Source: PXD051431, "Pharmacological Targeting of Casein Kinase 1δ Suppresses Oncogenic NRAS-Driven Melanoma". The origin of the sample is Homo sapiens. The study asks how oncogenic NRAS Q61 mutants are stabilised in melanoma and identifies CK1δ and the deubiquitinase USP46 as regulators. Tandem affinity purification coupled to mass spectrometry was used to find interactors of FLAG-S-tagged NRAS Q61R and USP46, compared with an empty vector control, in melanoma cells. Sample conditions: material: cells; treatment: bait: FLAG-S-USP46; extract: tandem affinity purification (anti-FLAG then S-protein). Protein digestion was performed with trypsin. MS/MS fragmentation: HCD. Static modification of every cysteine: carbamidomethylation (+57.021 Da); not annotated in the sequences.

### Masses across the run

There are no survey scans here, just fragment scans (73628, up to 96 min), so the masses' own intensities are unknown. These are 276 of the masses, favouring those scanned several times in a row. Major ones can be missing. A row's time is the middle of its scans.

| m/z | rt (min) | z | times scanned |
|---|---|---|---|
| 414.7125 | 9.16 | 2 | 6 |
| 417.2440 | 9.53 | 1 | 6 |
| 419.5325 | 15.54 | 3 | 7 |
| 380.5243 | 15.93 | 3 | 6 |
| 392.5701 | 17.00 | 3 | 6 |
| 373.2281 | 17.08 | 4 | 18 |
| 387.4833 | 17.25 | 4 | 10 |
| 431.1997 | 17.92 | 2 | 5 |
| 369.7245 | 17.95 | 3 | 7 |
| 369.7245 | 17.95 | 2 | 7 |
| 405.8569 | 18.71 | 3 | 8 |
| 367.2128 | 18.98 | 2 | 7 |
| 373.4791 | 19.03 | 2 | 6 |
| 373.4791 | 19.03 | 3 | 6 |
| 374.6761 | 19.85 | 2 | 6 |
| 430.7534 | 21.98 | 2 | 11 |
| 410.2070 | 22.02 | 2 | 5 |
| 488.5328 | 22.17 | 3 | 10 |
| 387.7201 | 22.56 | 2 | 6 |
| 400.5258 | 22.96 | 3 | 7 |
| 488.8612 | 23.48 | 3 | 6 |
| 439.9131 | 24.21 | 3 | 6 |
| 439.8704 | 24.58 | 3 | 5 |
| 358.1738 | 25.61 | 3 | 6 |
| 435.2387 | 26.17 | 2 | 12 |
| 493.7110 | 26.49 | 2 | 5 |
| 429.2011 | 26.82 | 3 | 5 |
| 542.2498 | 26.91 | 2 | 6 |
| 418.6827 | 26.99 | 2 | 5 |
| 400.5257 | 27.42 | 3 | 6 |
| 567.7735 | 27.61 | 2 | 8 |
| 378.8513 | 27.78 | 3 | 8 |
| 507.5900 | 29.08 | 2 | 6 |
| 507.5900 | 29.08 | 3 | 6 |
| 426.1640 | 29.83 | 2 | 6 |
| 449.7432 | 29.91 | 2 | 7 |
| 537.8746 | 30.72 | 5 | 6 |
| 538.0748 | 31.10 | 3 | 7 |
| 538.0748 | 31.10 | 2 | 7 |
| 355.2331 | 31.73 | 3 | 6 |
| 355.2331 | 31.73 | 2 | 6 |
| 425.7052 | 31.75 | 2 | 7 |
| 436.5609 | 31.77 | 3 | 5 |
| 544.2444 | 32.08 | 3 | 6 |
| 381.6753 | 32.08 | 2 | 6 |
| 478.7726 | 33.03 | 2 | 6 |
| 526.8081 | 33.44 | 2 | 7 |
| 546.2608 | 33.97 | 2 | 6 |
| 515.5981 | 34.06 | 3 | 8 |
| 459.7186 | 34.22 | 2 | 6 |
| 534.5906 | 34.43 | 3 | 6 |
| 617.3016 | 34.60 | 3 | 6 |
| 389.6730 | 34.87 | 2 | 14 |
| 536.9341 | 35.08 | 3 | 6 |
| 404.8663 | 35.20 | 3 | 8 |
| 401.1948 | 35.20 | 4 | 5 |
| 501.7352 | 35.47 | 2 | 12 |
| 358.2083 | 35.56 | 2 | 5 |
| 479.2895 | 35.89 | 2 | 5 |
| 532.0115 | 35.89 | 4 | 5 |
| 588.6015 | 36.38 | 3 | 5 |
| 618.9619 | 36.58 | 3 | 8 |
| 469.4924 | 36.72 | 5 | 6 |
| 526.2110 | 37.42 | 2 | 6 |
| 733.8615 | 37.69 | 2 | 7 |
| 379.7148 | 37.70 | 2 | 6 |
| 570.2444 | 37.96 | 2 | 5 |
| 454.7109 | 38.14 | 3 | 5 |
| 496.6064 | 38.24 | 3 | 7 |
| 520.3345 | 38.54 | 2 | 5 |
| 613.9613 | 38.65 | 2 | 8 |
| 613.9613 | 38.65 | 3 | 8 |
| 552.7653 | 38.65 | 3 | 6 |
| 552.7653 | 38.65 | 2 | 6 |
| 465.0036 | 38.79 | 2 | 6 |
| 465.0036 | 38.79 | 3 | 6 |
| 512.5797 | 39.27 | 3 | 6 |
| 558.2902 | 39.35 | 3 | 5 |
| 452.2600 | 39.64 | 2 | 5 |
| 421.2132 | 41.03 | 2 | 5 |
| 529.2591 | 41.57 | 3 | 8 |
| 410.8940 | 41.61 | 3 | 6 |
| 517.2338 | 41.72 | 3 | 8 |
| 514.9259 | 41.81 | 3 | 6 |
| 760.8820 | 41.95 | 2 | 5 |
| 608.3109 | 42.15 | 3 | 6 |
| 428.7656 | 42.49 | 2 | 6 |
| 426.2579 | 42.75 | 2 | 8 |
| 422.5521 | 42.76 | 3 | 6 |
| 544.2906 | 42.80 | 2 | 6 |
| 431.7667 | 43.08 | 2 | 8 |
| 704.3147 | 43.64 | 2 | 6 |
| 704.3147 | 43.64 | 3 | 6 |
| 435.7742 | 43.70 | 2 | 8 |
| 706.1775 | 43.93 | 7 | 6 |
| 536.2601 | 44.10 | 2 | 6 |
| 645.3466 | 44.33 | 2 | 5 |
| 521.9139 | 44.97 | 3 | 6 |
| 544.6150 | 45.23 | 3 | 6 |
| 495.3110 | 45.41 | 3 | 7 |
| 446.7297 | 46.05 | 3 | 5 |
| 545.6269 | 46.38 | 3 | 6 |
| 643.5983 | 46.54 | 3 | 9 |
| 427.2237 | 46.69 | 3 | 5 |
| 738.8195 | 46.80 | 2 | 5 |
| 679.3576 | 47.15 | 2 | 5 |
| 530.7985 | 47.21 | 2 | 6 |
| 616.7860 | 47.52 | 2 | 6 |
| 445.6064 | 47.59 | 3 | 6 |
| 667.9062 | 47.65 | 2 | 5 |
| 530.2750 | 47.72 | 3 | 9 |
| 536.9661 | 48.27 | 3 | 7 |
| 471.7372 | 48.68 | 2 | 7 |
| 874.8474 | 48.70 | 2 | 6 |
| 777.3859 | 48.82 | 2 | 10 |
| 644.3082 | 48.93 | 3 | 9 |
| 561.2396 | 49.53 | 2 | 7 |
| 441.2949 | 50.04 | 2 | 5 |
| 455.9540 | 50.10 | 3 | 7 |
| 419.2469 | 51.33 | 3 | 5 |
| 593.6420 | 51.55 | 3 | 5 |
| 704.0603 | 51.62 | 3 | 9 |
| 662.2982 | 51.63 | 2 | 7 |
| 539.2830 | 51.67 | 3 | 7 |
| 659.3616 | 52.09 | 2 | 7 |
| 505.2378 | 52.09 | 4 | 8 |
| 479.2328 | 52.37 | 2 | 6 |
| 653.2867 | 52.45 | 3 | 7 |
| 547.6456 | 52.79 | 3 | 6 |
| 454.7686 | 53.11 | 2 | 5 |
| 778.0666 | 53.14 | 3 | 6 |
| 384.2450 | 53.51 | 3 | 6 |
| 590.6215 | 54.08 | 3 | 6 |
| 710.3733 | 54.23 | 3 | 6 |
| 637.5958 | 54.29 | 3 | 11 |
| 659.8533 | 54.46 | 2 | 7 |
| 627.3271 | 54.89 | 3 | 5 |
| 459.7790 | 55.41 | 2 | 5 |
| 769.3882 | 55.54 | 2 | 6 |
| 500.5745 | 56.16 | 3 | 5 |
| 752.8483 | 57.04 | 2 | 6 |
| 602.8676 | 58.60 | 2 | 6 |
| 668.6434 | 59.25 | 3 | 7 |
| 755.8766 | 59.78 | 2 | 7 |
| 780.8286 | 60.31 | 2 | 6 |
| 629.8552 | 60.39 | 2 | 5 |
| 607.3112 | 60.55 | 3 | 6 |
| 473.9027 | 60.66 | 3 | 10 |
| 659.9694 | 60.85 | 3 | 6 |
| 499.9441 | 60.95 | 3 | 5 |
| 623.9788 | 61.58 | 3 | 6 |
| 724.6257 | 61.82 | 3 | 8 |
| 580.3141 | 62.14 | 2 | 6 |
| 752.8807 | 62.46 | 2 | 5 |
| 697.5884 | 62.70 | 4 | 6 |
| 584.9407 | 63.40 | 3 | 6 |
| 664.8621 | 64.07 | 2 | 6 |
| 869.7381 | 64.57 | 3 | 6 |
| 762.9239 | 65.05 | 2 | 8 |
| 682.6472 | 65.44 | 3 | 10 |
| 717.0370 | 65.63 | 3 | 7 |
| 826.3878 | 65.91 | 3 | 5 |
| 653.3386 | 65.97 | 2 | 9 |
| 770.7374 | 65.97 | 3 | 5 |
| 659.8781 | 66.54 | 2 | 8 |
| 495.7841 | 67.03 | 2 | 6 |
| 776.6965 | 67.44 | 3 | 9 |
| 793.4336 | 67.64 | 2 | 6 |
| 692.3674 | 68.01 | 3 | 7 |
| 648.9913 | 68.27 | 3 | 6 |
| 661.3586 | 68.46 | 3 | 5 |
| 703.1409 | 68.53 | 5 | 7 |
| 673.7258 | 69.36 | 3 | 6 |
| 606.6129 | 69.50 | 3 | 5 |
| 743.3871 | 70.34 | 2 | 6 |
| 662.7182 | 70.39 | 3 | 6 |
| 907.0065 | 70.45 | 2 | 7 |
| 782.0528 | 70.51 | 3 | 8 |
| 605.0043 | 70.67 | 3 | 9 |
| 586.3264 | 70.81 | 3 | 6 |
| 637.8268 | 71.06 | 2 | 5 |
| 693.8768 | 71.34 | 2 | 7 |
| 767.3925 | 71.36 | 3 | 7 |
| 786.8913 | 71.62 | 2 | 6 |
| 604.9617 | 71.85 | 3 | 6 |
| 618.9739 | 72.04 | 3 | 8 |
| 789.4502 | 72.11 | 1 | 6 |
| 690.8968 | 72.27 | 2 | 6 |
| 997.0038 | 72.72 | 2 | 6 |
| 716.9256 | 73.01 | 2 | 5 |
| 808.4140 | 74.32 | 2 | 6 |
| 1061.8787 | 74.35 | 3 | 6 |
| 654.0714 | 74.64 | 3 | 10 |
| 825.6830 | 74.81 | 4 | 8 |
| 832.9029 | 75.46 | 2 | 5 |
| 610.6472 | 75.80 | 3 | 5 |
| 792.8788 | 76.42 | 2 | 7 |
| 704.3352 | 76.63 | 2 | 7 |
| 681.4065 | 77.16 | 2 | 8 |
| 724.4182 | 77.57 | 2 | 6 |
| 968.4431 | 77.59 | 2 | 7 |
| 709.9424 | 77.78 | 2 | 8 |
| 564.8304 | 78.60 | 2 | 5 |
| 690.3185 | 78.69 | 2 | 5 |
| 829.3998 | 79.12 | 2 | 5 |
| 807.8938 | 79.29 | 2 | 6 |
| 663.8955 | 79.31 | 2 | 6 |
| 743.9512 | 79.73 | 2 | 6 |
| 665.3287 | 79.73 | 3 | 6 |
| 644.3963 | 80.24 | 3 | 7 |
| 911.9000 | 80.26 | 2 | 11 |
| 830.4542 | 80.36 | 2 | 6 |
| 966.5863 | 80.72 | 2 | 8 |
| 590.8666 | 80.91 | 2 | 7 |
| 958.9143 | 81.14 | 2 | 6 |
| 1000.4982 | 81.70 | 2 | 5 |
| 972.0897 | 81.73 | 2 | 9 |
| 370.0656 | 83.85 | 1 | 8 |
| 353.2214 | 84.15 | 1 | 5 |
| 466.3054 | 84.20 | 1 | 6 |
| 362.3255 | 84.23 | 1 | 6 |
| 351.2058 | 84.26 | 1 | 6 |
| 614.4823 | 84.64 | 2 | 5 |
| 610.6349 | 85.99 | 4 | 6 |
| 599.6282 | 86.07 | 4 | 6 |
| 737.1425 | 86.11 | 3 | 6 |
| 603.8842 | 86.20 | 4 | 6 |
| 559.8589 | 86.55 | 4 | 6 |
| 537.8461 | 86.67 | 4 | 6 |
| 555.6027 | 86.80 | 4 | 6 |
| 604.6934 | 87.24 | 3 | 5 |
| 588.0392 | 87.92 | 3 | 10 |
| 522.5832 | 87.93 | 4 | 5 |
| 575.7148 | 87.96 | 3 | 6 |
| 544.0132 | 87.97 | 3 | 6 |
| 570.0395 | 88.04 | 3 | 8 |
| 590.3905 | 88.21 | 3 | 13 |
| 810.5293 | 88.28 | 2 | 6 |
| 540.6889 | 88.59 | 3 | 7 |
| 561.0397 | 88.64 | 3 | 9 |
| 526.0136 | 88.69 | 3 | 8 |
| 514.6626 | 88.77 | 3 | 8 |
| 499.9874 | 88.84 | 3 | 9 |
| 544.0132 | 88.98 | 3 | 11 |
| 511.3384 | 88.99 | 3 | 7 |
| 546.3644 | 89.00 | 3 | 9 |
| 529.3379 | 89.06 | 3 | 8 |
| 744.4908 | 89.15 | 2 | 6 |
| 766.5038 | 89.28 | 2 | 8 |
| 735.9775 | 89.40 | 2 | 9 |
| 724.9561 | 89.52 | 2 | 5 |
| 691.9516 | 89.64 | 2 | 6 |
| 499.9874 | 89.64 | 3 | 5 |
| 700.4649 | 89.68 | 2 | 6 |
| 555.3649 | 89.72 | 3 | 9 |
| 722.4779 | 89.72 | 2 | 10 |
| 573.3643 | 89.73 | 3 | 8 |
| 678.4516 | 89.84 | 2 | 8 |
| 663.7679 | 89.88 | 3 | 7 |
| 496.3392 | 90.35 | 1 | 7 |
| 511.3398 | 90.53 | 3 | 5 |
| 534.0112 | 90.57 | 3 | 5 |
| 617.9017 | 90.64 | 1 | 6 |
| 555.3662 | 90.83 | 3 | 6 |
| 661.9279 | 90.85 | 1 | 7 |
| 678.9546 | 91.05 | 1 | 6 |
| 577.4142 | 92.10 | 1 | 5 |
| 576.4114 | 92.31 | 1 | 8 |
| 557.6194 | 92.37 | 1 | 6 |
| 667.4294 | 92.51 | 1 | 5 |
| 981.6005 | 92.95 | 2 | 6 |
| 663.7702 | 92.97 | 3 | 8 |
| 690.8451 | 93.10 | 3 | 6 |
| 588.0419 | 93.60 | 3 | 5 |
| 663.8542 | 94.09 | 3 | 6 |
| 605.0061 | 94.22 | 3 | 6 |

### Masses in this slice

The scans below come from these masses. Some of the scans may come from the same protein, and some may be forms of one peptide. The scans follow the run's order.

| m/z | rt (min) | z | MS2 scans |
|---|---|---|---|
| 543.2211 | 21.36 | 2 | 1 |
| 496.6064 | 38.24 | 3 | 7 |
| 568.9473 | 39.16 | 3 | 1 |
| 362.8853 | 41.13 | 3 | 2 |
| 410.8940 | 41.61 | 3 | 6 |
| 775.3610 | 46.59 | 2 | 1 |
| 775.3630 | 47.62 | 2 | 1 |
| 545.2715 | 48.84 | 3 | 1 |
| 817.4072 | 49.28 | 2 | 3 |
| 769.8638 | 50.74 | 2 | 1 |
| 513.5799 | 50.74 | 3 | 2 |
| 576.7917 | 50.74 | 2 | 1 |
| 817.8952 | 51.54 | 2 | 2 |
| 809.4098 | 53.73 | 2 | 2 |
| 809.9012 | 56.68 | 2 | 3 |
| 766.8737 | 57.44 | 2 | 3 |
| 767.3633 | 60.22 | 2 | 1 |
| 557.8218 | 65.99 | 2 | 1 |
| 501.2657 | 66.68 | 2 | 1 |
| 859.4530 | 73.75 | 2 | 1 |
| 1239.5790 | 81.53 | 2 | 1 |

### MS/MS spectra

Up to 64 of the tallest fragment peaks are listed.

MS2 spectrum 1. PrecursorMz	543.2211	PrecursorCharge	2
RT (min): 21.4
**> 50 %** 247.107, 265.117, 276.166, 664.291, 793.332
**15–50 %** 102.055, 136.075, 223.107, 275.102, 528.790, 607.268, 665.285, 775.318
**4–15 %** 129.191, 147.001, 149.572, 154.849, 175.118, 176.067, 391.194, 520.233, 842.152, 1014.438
Proposed peptides:
#1 EYEGSEDTR, 99%
Source protein: Angiomotin (AMOT, Q4VCS5)
Peak assignments: 102.055 a1, 136.075 imm. Y, 175.118 y1, 265.117 a2, 275.102 b2-18, 276.166 y2, 391.194 y3, 520.233 y4, 607.268 y5, 664.291 y6, 775.318 y7-18, 793.332 y7

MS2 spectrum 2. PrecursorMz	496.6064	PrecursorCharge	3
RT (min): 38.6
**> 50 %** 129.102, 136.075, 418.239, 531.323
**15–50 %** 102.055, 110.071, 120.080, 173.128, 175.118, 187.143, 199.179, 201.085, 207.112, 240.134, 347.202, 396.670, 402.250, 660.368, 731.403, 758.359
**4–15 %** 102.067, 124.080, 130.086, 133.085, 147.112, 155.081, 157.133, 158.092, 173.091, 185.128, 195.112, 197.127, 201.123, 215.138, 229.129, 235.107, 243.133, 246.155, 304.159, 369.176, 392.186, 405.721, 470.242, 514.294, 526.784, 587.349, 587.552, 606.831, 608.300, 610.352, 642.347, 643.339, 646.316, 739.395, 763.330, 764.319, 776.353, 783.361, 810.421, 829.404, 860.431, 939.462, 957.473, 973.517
Proposed peptides:
#1 EKEKLEAELATAR, 99%
Source protein: Angiomotin (AMOT, Q4VCS5)
Peak assignments: 102.055 a1, 155.081 int AT-18, 157.133 int LA-28, 158.092 y1-17, 173.091 int AT, 175.118 y1, 185.128 int LA, 201.085 int EA, 215.138 int LE-28, 229.129 y2-17, 240.134 b2-18, 243.133 int LE, 246.155 y2, 347.202 y3, 369.176 b3-18, 405.721 b7-18^2, 418.239 y4, 470.242 b8-18^2, 514.294 y5-17, 526.784 b9-18^2, 531.323 y5, 606.831 y11-18^2, 610.352 b5-18, 642.347 y6-18, 643.339 y6-17, 660.368 y6, 731.403 y7, 739.395 b6-18, 973.517 y9

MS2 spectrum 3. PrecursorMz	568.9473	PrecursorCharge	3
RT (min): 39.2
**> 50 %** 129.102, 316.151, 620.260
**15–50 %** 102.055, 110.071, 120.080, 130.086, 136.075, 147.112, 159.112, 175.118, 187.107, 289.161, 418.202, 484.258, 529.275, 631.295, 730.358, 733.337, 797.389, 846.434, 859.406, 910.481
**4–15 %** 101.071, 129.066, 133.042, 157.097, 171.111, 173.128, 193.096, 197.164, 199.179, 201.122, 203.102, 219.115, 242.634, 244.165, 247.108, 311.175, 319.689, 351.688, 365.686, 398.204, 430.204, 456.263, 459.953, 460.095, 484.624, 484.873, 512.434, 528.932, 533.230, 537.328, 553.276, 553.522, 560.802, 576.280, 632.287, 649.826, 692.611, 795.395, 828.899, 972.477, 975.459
Proposed peptides:
#1 RAQQM(+15.99)VEILSDENR, 99%
Source protein: Angiomotin (AMOT, Q4VCS5)
Peak assignments: 101.071 imm. Q, 102.055 imm. E, 173.128 int LS-28, 175.118 y1, 201.122 int LS, 219.115 int M(+15.99)V-28, 242.634 b4^2, 247.108 int M(+15.99)V, 289.161 y2, 316.151 b5^2, 365.686 b6^2, 418.202 y3, 430.204 b7^2, 456.263 a4, 484.258 b4, 533.230 y4, 620.260 y5, 631.295 b5, 730.358 b6, 733.337 y6, 846.434 y7, 859.406 b7, 972.477 b8, 975.459 y8

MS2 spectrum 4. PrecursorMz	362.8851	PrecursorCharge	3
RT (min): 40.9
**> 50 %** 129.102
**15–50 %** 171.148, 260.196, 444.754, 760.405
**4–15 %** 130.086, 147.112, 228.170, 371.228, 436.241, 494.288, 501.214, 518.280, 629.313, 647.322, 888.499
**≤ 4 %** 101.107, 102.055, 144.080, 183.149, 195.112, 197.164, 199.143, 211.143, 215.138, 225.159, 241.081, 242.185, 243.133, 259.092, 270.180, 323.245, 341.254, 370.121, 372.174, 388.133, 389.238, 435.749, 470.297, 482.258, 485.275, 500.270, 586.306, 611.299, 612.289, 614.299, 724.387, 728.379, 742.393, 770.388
Proposed peptides:
#1 VVKLEEELK, 99%
Source protein: Angiomotin (AMOT, Q4VCS5)
Peak assignments: 101.107 imm. K, 102.055 imm. E, 129.102 y1-18, 130.086 y1-17, 147.112 y1, 171.148 a2, 199.143 b2, 215.138 int LE-28, 228.170 int VK, 241.081 int EE-18, 242.185 y2-18, 243.133 int LE, 259.092 int EE, 260.196 y2, 341.254 int VKL, 370.121 int EEE-18, 371.228 y3-18, 372.174 int LEE, 388.133 int EEE, 389.238 y3, 435.749 y7-18^2, 436.241 y7-17^2, 444.754 y7^2, 470.297 int VKLE, 494.288 y8^2, 500.270 y4-18, 501.214 int LEEE, 518.280 y4, 629.313 y5-18, 647.322 y5, 742.393 y6-18, 760.405 y6, 888.499 y7

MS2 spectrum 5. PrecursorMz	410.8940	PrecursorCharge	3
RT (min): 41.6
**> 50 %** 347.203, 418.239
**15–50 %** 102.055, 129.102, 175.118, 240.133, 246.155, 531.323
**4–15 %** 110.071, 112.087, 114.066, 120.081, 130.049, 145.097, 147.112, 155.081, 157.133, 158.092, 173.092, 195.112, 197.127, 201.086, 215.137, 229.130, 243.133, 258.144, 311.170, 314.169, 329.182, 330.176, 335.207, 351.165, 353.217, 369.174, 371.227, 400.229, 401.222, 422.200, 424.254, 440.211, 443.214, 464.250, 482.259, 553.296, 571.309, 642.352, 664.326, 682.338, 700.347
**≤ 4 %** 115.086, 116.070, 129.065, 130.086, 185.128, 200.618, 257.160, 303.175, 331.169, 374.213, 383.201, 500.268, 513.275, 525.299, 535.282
Compared with scan 2, this peptide measures about 257.14 Da lighter. Recurring here: that scan's y1, y2, y3, y4 and y5.
Proposed peptides:
#1 EKLEAELATAR, 99%
Source protein: Angiomotin (AMOT, Q4VCS5)
Peak assignments: 102.055 a1, 112.087 imm. R-17, 145.097 int AT-28, 155.081 int AT-18, 157.133 int LA-28, 158.092 y1-17, 173.092 int AT, 175.118 y1, 185.128 int LA, 200.618 y4-18^2, 201.086 int EA, 215.137 int LE-28, 229.130 y2-17, 240.133 b2-18, 243.133 int LE, 246.155 y2, 257.160 y5-18^2, 258.144 b2, 314.169 int LEA, 330.176 y3-17, 347.203 y3, 353.217 b3-18, 371.227 b3, 400.229 y4-18, 418.239 y4, 443.214 int LEAE, 482.259 b4-18, 500.268 b4, 531.323 y5, 553.296 b5-18, 571.309 b5, 642.352 y6-18, 682.338 b6-18, 700.347 b6

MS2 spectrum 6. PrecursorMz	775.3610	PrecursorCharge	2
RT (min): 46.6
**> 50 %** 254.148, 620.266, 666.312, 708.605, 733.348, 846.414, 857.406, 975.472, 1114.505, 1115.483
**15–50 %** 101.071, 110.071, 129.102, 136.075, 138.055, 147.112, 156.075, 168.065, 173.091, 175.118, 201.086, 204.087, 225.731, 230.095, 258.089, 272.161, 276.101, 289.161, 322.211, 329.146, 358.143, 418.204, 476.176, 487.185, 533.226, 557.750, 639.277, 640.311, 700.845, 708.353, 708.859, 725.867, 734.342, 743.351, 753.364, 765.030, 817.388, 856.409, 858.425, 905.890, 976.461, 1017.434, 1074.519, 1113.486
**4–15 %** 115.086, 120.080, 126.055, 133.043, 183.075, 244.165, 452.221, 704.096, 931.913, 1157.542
Against scan 3, this peptide measures about 155.11 Da lighter. Recurring here: scan 3's y1, y2, y3, y4, y5, y6 and y8. Moved by the same mass: that scan's b4 to 329.146 (b3 here), b5 to 476.176 (b4 here).
Proposed peptides:
#1 AQ(+0.98)QM(+15.99)VEILSDENR, 90%
#2 AQQ(+0.98)M(+15.99)VEILSDENR, 5%
Source protein: Angiomotin (AMOT, Q4VCS5)
Peak assignments under the best match: 101.071 imm. Q, 173.091 a2, 175.118 y1, 183.075 b2-18, 201.086 b2, 289.161 y2, 329.146 b3, 418.204 y3, 476.176 b4, 533.226 y4, 620.266 y5, 666.312 y11-18^2, 733.348 y6, 817.388 b7, 975.472 y8, 1114.505 b10-18, 1115.483 b10-17

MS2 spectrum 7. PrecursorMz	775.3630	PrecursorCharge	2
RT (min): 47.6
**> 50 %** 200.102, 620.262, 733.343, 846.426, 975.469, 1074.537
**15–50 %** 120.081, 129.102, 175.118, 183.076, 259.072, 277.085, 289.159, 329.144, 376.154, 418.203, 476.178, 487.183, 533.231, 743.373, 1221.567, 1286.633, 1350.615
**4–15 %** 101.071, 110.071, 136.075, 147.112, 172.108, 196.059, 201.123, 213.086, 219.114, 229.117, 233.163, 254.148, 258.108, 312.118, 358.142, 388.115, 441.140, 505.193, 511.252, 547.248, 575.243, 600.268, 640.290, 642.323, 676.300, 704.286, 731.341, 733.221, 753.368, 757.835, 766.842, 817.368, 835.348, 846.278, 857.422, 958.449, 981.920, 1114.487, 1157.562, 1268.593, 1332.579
The same precursor as scan 6. A modification may sit on another residue here, which would move the fragments between the two sites. The peaks in common include that scan's b4, y1, y2, y3, y4, y5, y6 and y8.
Proposed peptides:
#1 AQQ(+0.98)M(+15.99)VEILSDENR, 99%
Source protein: Angiomotin (AMOT, Q4VCS5)
Peak assignments: 101.071 imm. Q, 172.108 a2, 175.118 y1, 183.076 b2-17, 200.102 b2, 201.123 int LS, 229.117 int VE, 258.108 int QQ(+0.98), 277.085 int Q(+0.98)M(+15.99), 289.159 y2, 312.118 b3-17, 329.144 b3, 376.154 int Q(+0.98)M(+15.99)V, 418.203 y3, 476.178 b4, 505.193 int Q(+0.98)M(+15.99)VE, 511.252 b5-64, 533.231 y4, 547.248 a5, 575.243 b5, 620.262 y5, 640.290 b6-64, 704.286 b6, 733.343 y6, 766.842 precursor-17^2, 817.368 b7, 846.426 y7, 958.449 y8-17, 975.469 y8, 1074.537 y9, 1221.567 y10, 1350.615 y11

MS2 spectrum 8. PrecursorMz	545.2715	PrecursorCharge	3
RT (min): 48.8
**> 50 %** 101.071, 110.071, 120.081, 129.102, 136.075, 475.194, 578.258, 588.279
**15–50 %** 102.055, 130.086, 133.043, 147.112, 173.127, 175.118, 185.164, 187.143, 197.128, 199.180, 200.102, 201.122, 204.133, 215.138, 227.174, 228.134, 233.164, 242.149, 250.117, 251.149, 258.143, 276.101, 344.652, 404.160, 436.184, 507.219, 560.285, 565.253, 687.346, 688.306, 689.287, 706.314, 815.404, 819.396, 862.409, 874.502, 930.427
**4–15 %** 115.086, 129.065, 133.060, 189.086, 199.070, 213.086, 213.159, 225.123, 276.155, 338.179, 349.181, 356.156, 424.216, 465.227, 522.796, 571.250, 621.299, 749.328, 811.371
Proposed peptides:
#1 M(+15.99)QQALVQLQAACEK, 99%
Source protein: Angiomotin (AMOT, Q4VCS5)
Peak assignments: 101.071 imm. Q, 102.055 imm. E, 129.102 y1-18, 130.086 y1-17, 133.043 imm. C(cam), 147.112 y1, 258.143 y2-18, 276.101 b2, 276.155 y2, 344.652 y6-18^2, 404.160 b3, 436.184 y3, 465.227 y8-18^2, 475.194 b4, 507.219 y4, 560.285 a5, 571.250 b5-17, 578.258 y5, 588.279 b5, 687.346 b6, 688.306 y6-18, 689.287 y6-17, 706.314 y6, 815.404 b7, 819.396 y7, 930.427 y8-17

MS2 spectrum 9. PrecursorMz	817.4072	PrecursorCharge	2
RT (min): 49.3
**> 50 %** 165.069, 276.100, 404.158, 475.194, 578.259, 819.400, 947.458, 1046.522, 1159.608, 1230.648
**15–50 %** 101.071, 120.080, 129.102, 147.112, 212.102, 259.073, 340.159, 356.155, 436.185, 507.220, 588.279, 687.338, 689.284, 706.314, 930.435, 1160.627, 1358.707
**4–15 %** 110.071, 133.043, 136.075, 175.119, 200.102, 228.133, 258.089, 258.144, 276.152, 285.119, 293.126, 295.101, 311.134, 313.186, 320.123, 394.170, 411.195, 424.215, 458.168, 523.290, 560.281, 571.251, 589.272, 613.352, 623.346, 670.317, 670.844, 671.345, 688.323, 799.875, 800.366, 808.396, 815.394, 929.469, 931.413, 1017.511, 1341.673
The same neutral mass as scan 8, in a different charge state and at about the same time. Recurring here: that scan's b5, y1, y2, y3, y4, y5, y6 and y7.
Proposed peptides:
#1 M(+15.99)QQALVQLQAACEK, 99%
Source protein: Angiomotin (AMOT, Q4VCS5)
Peak assignments: 101.071 imm. Q, 129.102 y1-18, 133.043 imm. C(cam), 147.112 y1, 200.102 int QA, 212.102 b2-64, 228.133 int VQ, 258.089 b2-18, 258.144 y2-18, 259.073 b2-17, 276.100 b2, 276.152 y2, 313.186 int QAL, 340.159 b3-64, 404.158 b3, 411.195 b4-64, 436.185 y3, 458.168 b4-17, 475.194 b4, 507.220 y4, 560.281 a5, 571.251 b5-17, 578.259 y5, 588.279 b5, 623.346 b6-64, 670.317 b6-17, 670.844 y12-18^2, 671.345 y12-17^2, 689.284 y6-17, 706.314 y6, 808.396 precursor-18^2, 819.400 y7, 930.435 y8-17, 947.458 y8, 1046.522 y9, 1159.608 y10, 1230.648 y11, 1341.673 y12-17, 1358.707 y12

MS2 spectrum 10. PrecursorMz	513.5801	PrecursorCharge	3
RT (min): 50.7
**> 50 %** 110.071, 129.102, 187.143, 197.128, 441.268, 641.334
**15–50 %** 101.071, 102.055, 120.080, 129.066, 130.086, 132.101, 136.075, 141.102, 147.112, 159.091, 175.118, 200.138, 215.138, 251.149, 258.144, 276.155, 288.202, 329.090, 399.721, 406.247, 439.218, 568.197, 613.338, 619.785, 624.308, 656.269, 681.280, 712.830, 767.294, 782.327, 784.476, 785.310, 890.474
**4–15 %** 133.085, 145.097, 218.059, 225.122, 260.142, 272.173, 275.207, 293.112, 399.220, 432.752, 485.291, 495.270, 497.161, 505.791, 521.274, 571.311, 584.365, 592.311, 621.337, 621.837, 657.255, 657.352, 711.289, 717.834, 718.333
Proposed peptides:
#1 NLRQELEGCYEK, 99%
Source protein: Angiomotin (AMOT, Q4VCS5)
Peak assignments: 101.071 imm. Q, 102.055 imm. E, 129.102 y1-18, 130.086 y1-17, 136.075 imm. Y, 147.112 y1, 200.138 a2, 258.144 y2-18, 276.155 y2, 439.218 y3, 495.270 b4-17, 613.338 a5, 624.308 b5-17, 641.334 b5, 656.269 y5, 767.294 y6-18, 785.310 y6

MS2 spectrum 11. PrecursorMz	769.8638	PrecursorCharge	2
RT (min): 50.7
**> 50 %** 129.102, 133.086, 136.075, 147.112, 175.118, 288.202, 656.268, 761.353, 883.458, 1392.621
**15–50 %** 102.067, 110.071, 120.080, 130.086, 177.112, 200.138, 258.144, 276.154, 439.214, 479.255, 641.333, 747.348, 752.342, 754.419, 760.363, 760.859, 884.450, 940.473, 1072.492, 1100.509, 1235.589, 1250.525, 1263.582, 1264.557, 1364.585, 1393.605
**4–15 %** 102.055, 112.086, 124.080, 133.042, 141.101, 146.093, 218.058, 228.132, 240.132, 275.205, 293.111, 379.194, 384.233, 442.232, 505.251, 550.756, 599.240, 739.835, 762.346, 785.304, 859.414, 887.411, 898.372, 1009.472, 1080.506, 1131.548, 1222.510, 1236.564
The same neutral mass as scan 10, at another charge and at about the same time. Shared peaks include scan 10's b5, y1, y2, y3, y5 and y6.
Proposed peptides:
#1 NLRQELEGCYEK, 99%
Source protein: Angiomotin (AMOT, Q4VCS5)
Peak assignments: 102.055 imm. E, 112.086 imm. R-17, 129.102 y1-18, 130.086 y1-17, 133.042 imm. C(cam), 136.075 imm. Y, 147.112 y1, 200.138 a2, 218.058 int GC, 228.132 b2, 258.144 y2-18, 276.154 y2, 293.111 int YE, 384.233 b3, 439.214 y3, 442.232 b7^2, 550.756 b9^2, 599.240 y4, 641.333 b5, 656.268 y5, 754.419 b6, 760.859 precursor-18^2, 761.353 precursor-17^2, 785.304 y6, 883.458 b7, 940.473 b8, 1100.509 b9, 1263.582 b10, 1392.621 b11

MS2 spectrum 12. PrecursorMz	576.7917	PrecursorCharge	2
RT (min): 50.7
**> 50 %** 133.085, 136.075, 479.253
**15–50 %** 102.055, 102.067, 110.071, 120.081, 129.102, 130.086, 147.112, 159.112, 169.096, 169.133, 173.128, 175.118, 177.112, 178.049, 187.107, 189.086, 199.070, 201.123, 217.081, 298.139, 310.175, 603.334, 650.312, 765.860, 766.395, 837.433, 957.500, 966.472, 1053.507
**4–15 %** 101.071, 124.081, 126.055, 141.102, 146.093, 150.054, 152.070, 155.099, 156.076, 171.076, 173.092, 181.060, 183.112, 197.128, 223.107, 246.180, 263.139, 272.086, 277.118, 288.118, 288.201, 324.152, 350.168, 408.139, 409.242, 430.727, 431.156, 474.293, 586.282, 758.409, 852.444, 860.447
Proposed peptides:
#1 VSEAYEN(+0.98)LVK, 95%
Source protein: Angiomotin (AMOT, Q4VCS5)
Peak assignments: 102.055 imm. E, 129.102 y1-18, 130.086 y1-17, 136.075 imm. Y, 147.112 y1, 159.112 a2, 169.096 b2-18, 187.107 b2, 246.180 y2, 288.118 int SEA, 298.139 b3-18, 408.139 int YEN(+0.98), 474.293 y4, 603.334 y5, 766.395 y6, 837.433 y7, 966.472 y8, 1053.507 y9

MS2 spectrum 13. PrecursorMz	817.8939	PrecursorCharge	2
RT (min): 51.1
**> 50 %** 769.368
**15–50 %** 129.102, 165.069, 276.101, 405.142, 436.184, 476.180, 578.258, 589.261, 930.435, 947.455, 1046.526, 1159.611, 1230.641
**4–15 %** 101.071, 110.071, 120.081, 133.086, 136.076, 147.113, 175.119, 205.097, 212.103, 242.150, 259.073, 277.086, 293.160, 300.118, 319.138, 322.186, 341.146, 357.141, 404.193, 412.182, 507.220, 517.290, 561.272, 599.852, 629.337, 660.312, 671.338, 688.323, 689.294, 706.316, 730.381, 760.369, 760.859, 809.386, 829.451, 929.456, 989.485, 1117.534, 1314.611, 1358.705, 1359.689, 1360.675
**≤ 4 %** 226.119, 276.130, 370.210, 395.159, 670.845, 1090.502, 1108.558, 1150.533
Against scan 9, this peptide measures about 0.97 Da heavier. Recurring here: that scan's y3, y4, y5, y6, y8, y9, y10 and y11. Shifted by that mass: scan 9's b3 to 405.142, b4 to 476.180, b5 to 589.261, y12 to 1359.689.
Proposed peptides:
#1 M(+15.99)QQ(+0.98)ALVQLQAACEK, 80%
#2 M(+15.99)Q(+0.98)QALVQLQAACEK, 15%
Source protein: Angiomotin (AMOT, Q4VCS5)
Peak assignments under the best match: 101.071 imm. Q, 129.102 y1-18, 147.113 y1, 212.103 b2-64, 242.150 int QL, 259.073 b2-17, 276.101 b2, 341.146 b3-64, 370.210 int QLQ, 405.142 b3, 412.182 b4-64, 436.184 y3, 476.180 b4, 507.220 y4, 561.272 a5, 578.258 y5, 589.261 b5, 671.338 y12-18^2, 688.323 b6, 689.294 y6-17, 706.316 y6, 809.386 precursor-17^2, 929.456 y8-18, 930.435 y8-17, 947.455 y8, 1046.526 y9, 1159.611 y10, 1230.641 y11, 1359.689 y12

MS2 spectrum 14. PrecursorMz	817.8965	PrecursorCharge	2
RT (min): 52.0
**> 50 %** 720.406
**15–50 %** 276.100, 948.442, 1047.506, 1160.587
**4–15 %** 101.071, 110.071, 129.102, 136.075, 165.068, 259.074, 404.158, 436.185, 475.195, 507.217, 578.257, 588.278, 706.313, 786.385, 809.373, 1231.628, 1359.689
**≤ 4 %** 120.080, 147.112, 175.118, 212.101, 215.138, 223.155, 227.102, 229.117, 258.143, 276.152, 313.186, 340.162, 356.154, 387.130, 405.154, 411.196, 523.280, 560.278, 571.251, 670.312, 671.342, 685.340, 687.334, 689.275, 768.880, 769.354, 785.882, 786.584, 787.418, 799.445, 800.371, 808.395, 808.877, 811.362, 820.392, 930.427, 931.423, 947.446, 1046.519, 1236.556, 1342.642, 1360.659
Against scan 9, the neutral mass is about 0.98 Da heavier. The peaks in common include scan 9's b4, b5, y1, y2, y3, y4, y5 and y6. Moved by the same mass: that scan's y8 to 948.442, y9 to 1047.506, y10 to 1160.587, y11 to 1231.628, y12 to 1359.689.
Proposed peptides:
#1 M(+15.99)QQALVQ(+0.98)LQAACEK, 55%
#2 M(+15.99)QQALVQLQ(+0.98)AACEK, 25%
Source protein: Angiomotin (AMOT, Q4VCS5), if the peptide is right
Peak assignments under the best match: 101.071 imm. Q, 129.102 y1-18, 147.112 y1, 212.101 b2-64, 229.117 int VQ(+0.98), 258.143 y2-18, 259.074 b2-17, 276.100 b2, 276.152 y2, 313.186 int QAL, 340.162 b3-64, 387.130 b3-17, 404.158 b3, 411.196 b4-64, 436.185 y3, 475.195 b4, 507.217 y4, 571.251 b5-17, 578.257 y5, 588.278 b5, 670.312 b6-17, 671.342 y12-18^2, 706.313 y6, 808.877 precursor-18^2, 809.373 precursor-17^2, 930.427 y8-18, 931.423 y8-17, 948.442 y8, 1047.506 y9, 1160.587 y10, 1231.628 y11, 1359.689 y12

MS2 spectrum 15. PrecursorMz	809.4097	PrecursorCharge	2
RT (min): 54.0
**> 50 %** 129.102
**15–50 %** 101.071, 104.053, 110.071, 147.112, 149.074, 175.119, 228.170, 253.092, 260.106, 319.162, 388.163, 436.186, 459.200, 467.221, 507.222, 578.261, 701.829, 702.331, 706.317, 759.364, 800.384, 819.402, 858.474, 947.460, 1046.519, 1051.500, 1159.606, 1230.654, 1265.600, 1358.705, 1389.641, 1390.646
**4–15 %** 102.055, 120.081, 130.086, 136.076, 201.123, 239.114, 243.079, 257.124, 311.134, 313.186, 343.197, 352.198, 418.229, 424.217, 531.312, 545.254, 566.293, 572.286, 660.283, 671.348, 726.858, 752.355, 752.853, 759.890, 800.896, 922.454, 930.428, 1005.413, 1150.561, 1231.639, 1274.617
Compared with scan 8, this peptide measures about 15.99 Da lighter. Recurring here: scan 8's y1, y3, y4, y5, y6 and y7. Shifted by that mass: that scan's b2 to 260.106, b3 to 388.163, b4 to 459.200, b5 to 572.286, b6 to 671.348.
Proposed peptides:
#1 MQQALVQLQAACEK, 99%
Source protein: Angiomotin (AMOT, Q4VCS5)
Peak assignments: 101.071 imm. Q, 102.055 imm. E, 104.053 imm. M, 129.102 y1-18, 130.086 y1-17, 147.112 y1, 243.079 b2-17, 260.106 b2, 313.186 int QAL, 388.163 b3, 436.186 y3, 459.200 b4, 507.222 y4, 572.286 b5, 578.261 y5, 671.348 b6, 706.317 y6, 800.896 precursor-17^2, 819.402 y7, 930.428 y8-17, 947.460 y8, 1046.519 y9, 1159.606 y10, 1230.654 y11, 1358.705 y12
Likely interfering peptide: LTHDVELNLDYER/2 at m/z 808.90, with 175.119 y1, 352.198 b3, 467.221 b4, 566.293 b5, 922.454 b8, 1051.500 y8, 1265.600 y10

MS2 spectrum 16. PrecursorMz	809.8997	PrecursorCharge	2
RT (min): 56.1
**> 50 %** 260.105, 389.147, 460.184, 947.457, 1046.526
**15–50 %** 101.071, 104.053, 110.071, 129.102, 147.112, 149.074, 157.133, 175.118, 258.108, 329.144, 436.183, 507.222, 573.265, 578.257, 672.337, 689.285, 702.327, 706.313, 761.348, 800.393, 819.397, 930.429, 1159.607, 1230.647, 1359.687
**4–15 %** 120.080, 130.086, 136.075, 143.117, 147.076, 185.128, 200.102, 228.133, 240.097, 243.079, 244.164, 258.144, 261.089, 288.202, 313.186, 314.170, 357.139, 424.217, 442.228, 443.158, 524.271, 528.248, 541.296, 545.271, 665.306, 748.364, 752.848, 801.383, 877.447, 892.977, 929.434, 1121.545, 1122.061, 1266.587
Compared with scan 15, the neutral mass is about 0.98 Da heavier. The peaks in common include that scan's y4, y5, y6, y7, y8, y9, y10 and y11. Shifted by that mass: that scan's b3 to 389.147, b4 to 460.184, b5 to 573.265, b6 to 672.337, y12 to 1359.687.
Proposed peptides:
#1 MQQ(+0.98)ALVQLQAACEK, 98%
Source protein: Angiomotin (AMOT, Q4VCS5)
Peak assignments: 101.071 imm. Q, 104.053 imm. M, 129.102 y1-18, 130.086 y1-17, 147.112 y1, 157.133 int AL-28, 185.128 int AL, 200.102 int QA, 228.133 int VQ, 243.079 b2-17, 258.108 int QQ(+0.98), 258.144 y2-18, 260.105 b2, 313.186 int LQA, 314.170 int Q(+0.98)AL, 329.144 int QQ(+0.98)A, 389.147 b3, 436.183 y3, 442.228 int QQ(+0.98)AL, 443.158 b4-17, 460.184 b4, 507.222 y4, 545.271 a5, 573.265 b5, 578.257 y5, 672.337 b6, 689.285 y6-17, 706.313 y6, 800.393 b7, 801.383 precursor-17^2, 819.397 y7, 930.429 y8-17, 947.457 y8, 1046.526 y9, 1159.607 y10, 1230.647 y11, 1359.687 y12

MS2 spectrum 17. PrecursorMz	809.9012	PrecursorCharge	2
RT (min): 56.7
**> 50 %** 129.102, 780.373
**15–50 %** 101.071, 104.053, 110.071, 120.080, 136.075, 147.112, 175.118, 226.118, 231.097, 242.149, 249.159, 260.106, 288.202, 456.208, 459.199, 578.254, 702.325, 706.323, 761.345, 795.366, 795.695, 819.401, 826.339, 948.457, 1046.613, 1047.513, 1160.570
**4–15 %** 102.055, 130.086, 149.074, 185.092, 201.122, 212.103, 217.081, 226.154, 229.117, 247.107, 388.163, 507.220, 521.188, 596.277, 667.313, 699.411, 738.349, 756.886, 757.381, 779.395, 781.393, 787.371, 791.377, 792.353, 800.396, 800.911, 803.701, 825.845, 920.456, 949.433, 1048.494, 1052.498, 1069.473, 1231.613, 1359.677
The same precursor as scan 16. A modification may sit on another residue here, which would move the fragments between the two sites. Shared peaks include that scan's b2, b7, y1, y4, y5, y6, y7 and y12.
Proposed peptides:
#1 MQQALVQ(+0.98)LQAACEK, 99%
Source protein: Angiomotin (AMOT, Q4VCS5)
Peak assignments: 101.071 imm. Q, 102.055 imm. E, 104.053 imm. M, 129.102 y1-18, 130.086 y1-17, 147.112 y1, 260.106 b2, 388.163 b3, 459.199 b4, 507.220 y4, 578.254 y5, 706.323 y6, 800.396 b7, 819.401 y7, 948.457 y8, 1047.513 y9, 1231.613 y11, 1359.677 y12

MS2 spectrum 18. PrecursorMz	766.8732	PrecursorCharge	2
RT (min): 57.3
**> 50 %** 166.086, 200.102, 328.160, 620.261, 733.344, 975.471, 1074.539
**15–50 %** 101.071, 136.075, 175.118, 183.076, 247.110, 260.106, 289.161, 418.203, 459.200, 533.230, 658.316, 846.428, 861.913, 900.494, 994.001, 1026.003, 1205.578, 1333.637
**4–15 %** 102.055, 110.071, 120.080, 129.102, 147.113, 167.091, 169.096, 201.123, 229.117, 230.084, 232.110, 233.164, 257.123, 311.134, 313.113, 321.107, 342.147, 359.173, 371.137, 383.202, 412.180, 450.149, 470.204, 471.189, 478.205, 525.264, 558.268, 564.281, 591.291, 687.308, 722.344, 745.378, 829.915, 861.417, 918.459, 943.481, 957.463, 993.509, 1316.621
Compared with scan 6, the neutral mass is about 16.98 Da lighter. Shared peaks include that scan's y1, y2, y3, y4, y5, y6 and y8. Shifted by that mass: scan 6's b4 to 459.200.
Proposed peptides:
#1 AQQMVEILSDENR, 99%
Source protein: Angiomotin (AMOT, Q4VCS5)
Peak assignments: 101.071 imm. Q, 102.055 imm. E, 175.118 y1, 183.076 b2-17, 200.102 b2, 201.123 int LS, 229.117 int VE, 232.110 int QM-28, 257.123 int QQ, 260.106 int QM, 289.161 y2, 311.134 b3-17, 328.160 b3, 359.173 int QMV, 418.203 y3, 459.200 b4, 533.230 y4, 558.268 b5, 620.261 y5, 658.316 y11-18^2, 687.308 b6, 722.344 y12-18^2, 733.344 y6, 846.428 y7, 957.463 y8-18, 975.471 y8, 1074.539 y9, 1205.578 y10, 1316.621 y11-17, 1333.637 y11

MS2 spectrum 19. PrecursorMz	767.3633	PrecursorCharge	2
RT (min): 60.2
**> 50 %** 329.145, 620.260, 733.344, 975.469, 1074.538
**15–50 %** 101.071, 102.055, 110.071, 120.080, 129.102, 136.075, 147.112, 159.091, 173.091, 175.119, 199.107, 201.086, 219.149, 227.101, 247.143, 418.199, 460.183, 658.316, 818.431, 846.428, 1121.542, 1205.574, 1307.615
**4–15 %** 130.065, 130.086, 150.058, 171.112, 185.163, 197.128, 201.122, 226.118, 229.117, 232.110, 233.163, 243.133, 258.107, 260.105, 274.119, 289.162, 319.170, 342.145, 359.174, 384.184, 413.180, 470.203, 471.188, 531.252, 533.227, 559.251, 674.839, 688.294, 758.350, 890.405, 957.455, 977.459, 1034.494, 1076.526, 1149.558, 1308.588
Compared with scan 18, this peptide measures about 0.98 Da heavier. The peaks in common include scan 18's y3, y4, y5, y6, y7, y8, y9 and y10. Moved by the same mass: scan 18's b2 to 201.086, b3 to 329.145, b4 to 460.183, b5 to 559.251, b6 to 688.294.
Proposed peptides:
#1 AQ(+0.98)QMVEILSDENR, 99%
Source protein: Angiomotin (AMOT, Q4VCS5)
Peak assignments: 101.071 imm. Q, 102.055 imm. E, 173.091 a2, 175.119 y1, 201.086 b2, 201.122 int LS, 229.117 int VE, 232.110 int QM-28, 243.133 int EI, 258.107 int Q(+0.98)Q, 260.105 int QM, 289.162 y2, 329.145 b3, 359.174 int QMV, 418.199 y3, 460.183 b4, 533.227 y4, 559.251 b5, 620.260 y5, 658.316 y11-18^2, 688.294 b6, 733.344 y6, 758.350 precursor-18^2, 846.428 y7, 957.455 y8-18, 975.469 y8, 1074.538 y9, 1205.574 y10

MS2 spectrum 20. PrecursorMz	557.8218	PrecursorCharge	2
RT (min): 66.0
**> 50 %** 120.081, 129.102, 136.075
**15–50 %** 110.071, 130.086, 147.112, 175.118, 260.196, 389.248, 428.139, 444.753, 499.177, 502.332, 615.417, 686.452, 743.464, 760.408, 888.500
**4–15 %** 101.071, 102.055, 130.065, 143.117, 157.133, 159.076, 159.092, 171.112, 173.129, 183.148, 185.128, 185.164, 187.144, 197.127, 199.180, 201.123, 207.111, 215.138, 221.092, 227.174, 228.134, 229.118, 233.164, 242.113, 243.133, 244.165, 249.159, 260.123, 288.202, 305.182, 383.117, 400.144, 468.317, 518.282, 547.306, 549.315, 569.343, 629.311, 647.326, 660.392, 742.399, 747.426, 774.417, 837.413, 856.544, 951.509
Relative to scan 4, the neutral mass is about 28.00 Da heavier. Shared peaks include that scan's y1, y2, y4, y5, y6, y7 and y7^2.
Proposed peptides:
#1 (+27.99)-VVKLEEELK, 90%
Source protein: Angiomotin (AMOT, Q4VCS5)
Peak assignments: 102.055 imm. E, 129.102 y1-18, 130.086 y1-17, 147.112 y1, 260.196 y2, 444.753 y7^2, 468.317 b4, 518.282 y4, 629.311 y5-18, 647.326 y5, 742.399 y6-18, 760.408 y6, 888.500 y7, 951.509 b8-17

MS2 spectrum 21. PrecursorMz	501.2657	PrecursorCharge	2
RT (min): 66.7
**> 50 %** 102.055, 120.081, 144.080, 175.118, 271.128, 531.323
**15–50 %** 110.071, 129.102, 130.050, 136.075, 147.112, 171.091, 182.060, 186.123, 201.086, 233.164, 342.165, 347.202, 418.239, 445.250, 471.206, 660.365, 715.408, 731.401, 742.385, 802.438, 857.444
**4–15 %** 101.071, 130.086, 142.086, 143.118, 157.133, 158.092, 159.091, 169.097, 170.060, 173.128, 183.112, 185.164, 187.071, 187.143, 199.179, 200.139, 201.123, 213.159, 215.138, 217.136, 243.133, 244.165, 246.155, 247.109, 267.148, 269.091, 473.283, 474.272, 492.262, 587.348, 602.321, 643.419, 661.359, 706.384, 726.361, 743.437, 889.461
Compared with scan 5, this peptide measures about 229.14 Da lighter. Recurring here: scan 5's y1, y2, y3, y4 and y5. Shifted by that mass: that scan's b3 to 142.086 (b1 here), b4 to 271.128 (b2 here), b5 to 342.165 (b3 here), b6 to 471.206 (b4 here).
Proposed peptides:
#1 (+27.99)-LEAELATAR, 90%
Source protein: Angiomotin (AMOT, Q4VCS5)
Peak assignments: 102.055 imm. E, 142.086 b1, 158.092 y1-17, 175.118 y1, 243.133 a2, 246.155 y2, 271.128 b2, 342.165 b3, 347.202 y3, 418.239 y4, 471.206 b4, 492.262 precursor-18^2, 531.323 y5, 660.365 y6, 731.401 y7

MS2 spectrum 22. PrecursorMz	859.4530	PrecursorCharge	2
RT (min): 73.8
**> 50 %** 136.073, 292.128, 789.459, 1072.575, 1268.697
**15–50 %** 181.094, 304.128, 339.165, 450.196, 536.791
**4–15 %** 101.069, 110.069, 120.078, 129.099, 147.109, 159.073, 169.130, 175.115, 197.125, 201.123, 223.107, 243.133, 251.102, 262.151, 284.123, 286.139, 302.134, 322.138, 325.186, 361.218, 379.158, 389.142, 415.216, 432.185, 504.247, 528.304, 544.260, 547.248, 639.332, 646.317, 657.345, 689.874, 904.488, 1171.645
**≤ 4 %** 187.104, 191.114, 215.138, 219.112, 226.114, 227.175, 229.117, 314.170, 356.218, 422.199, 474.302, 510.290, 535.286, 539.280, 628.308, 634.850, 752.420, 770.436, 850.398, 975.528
Proposed peptides:
#1 ASYQPVPADPFAIVSR, 99%
Source protein: Angiomotin (AMOT, Q4VCS5)
Peak assignments: 120.078 imm. F, 175.115 y1, 219.112 int FA, 223.107 int SY-28, 251.102 int SY, 262.151 y2, 284.123 int PAD, 292.128 int YQ, 304.128 b3-18, 322.138 b3, 325.186 int QPV, 361.218 y3, 379.158 int SYQ, 422.199 a4, 432.185 b4-18, 450.196 b4, 474.302 y4, 536.791 y10^2, 547.248 b5, 628.308 b6-18, 634.850 y12^2, 646.317 b6, 689.874 y13-18^2, 789.459 y7, 904.488 y8, 975.528 y9, 1072.575 y10, 1171.645 y11, 1268.697 y12

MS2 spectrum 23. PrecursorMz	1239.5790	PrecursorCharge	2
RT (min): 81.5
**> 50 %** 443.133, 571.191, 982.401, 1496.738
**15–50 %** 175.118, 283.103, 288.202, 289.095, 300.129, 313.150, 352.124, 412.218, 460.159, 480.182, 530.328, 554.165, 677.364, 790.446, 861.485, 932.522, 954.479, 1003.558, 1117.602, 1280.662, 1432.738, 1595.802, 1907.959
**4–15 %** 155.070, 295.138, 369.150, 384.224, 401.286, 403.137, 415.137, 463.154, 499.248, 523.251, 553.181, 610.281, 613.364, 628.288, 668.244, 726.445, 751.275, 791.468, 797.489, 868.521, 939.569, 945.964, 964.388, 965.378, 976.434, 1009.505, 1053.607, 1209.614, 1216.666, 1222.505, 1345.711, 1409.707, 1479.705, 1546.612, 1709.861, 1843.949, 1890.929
Proposed peptides:
#1 (-17.03)-QGNCQPTNVSEYNAAALM(+15.99)ELLR, 99%
Source protein: Angiomotin (AMOT, Q4VCS5)
Peak assignments: 175.118 y1, 283.103 b3, 288.202 y2, 289.095 int CQ, 295.138 int PTN-18, 313.150 int PTN, 401.286 y3, 403.137 int NCQ, 412.218 int PTNV, 415.137 a4, 443.133 b4, 460.159 int GNCQ, 499.248 int PTNVS, 530.328 y4, 553.181 b5-18, 554.165 b5-17, 571.191 b5, 613.364 y5-64, 628.288 int PTNVSE, 668.244 b6, 677.364 y5, 726.445 y6-64, 751.275 b7-18, 790.446 y6, 797.489 y7-64, 861.485 y7, 868.521 y8-64, 932.522 y8, 945.964 y17-17^2, 954.479 y17^2, 964.388 b9-18, 965.378 b9-17, 982.401 b9, 1003.558 y9, 1009.505 y18-18^2, 1053.607 y10-64, 1117.602 y10, 1216.666 y11-64, 1280.662 y11, 1345.711 y12-64, 1409.707 y12, 1432.738 y13-64, 1479.705 y13-17, 1496.738 y13, 1546.612 b14, 1595.802 y14, 1709.861 y15, 1843.949 y17-64, 1890.929 y17-17, 1907.959 y17

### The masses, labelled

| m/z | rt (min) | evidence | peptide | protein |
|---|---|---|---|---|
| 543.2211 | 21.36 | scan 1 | EYEGSEDTR | AMOT |
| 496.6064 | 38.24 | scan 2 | EKEKLEAELATAR | AMOT |
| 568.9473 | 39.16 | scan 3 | RAQQM(+15.99)VEILSDENR | AMOT |
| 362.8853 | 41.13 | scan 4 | VVKLEEELK | AMOT |
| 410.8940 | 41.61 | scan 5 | EKLEAELATAR | AMOT |
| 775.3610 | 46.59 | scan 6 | AQ(+0.98)QM(+15.99)VEILSDENR (site uncertain) | AMOT |
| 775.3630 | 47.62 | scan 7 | AQQ(+0.98)M(+15.99)VEILSDENR | AMOT |
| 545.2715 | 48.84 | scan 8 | M(+15.99)QQALVQLQAACEK | AMOT |
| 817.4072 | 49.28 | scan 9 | M(+15.99)QQALVQLQAACEK | AMOT |
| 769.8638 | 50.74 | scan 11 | NLRQELEGCYEK | AMOT |
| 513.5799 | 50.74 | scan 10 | NLRQELEGCYEK | AMOT |
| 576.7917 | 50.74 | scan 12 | VSEAYEN(+0.98)LVK | AMOT |
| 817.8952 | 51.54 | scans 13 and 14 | M(+15.99)QQ(+0.98)ALVQLQAACEK (site uncertain) | AMOT |
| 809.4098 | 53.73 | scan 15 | MQQALVQLQAACEK | AMOT |
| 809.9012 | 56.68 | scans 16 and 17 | MQQALVQ(+0.98)LQAACEK | AMOT |
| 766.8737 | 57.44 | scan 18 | AQQMVEILSDENR | AMOT |
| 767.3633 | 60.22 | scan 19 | AQ(+0.98)QMVEILSDENR | AMOT |
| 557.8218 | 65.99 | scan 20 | (+27.99)-VVKLEEELK | AMOT |
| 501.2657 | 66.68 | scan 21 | (+27.99)-LEAELATAR | AMOT |
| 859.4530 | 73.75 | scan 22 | ASYQPVPADPFAIVSR | AMOT |
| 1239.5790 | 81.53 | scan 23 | (-17.03)-QGNCQPTNVSEYNAAALM(+15.99)ELLR | AMOT |

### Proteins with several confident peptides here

- Scans 1, 2, 3, 4, 5, 6, 7, 8, 9, 10, 11, 12, 13, 15, 16, 17, 18, 19, 20, 21, 22 and 23: 12 peptides of Angiomotin (AMOT, Q4VCS5). These scans cover residues 418-458, 472-481, 526-534, 550-562, 586-594, 606-619 and 644-665 of its 1084 residues. Scan 14 may belong here too.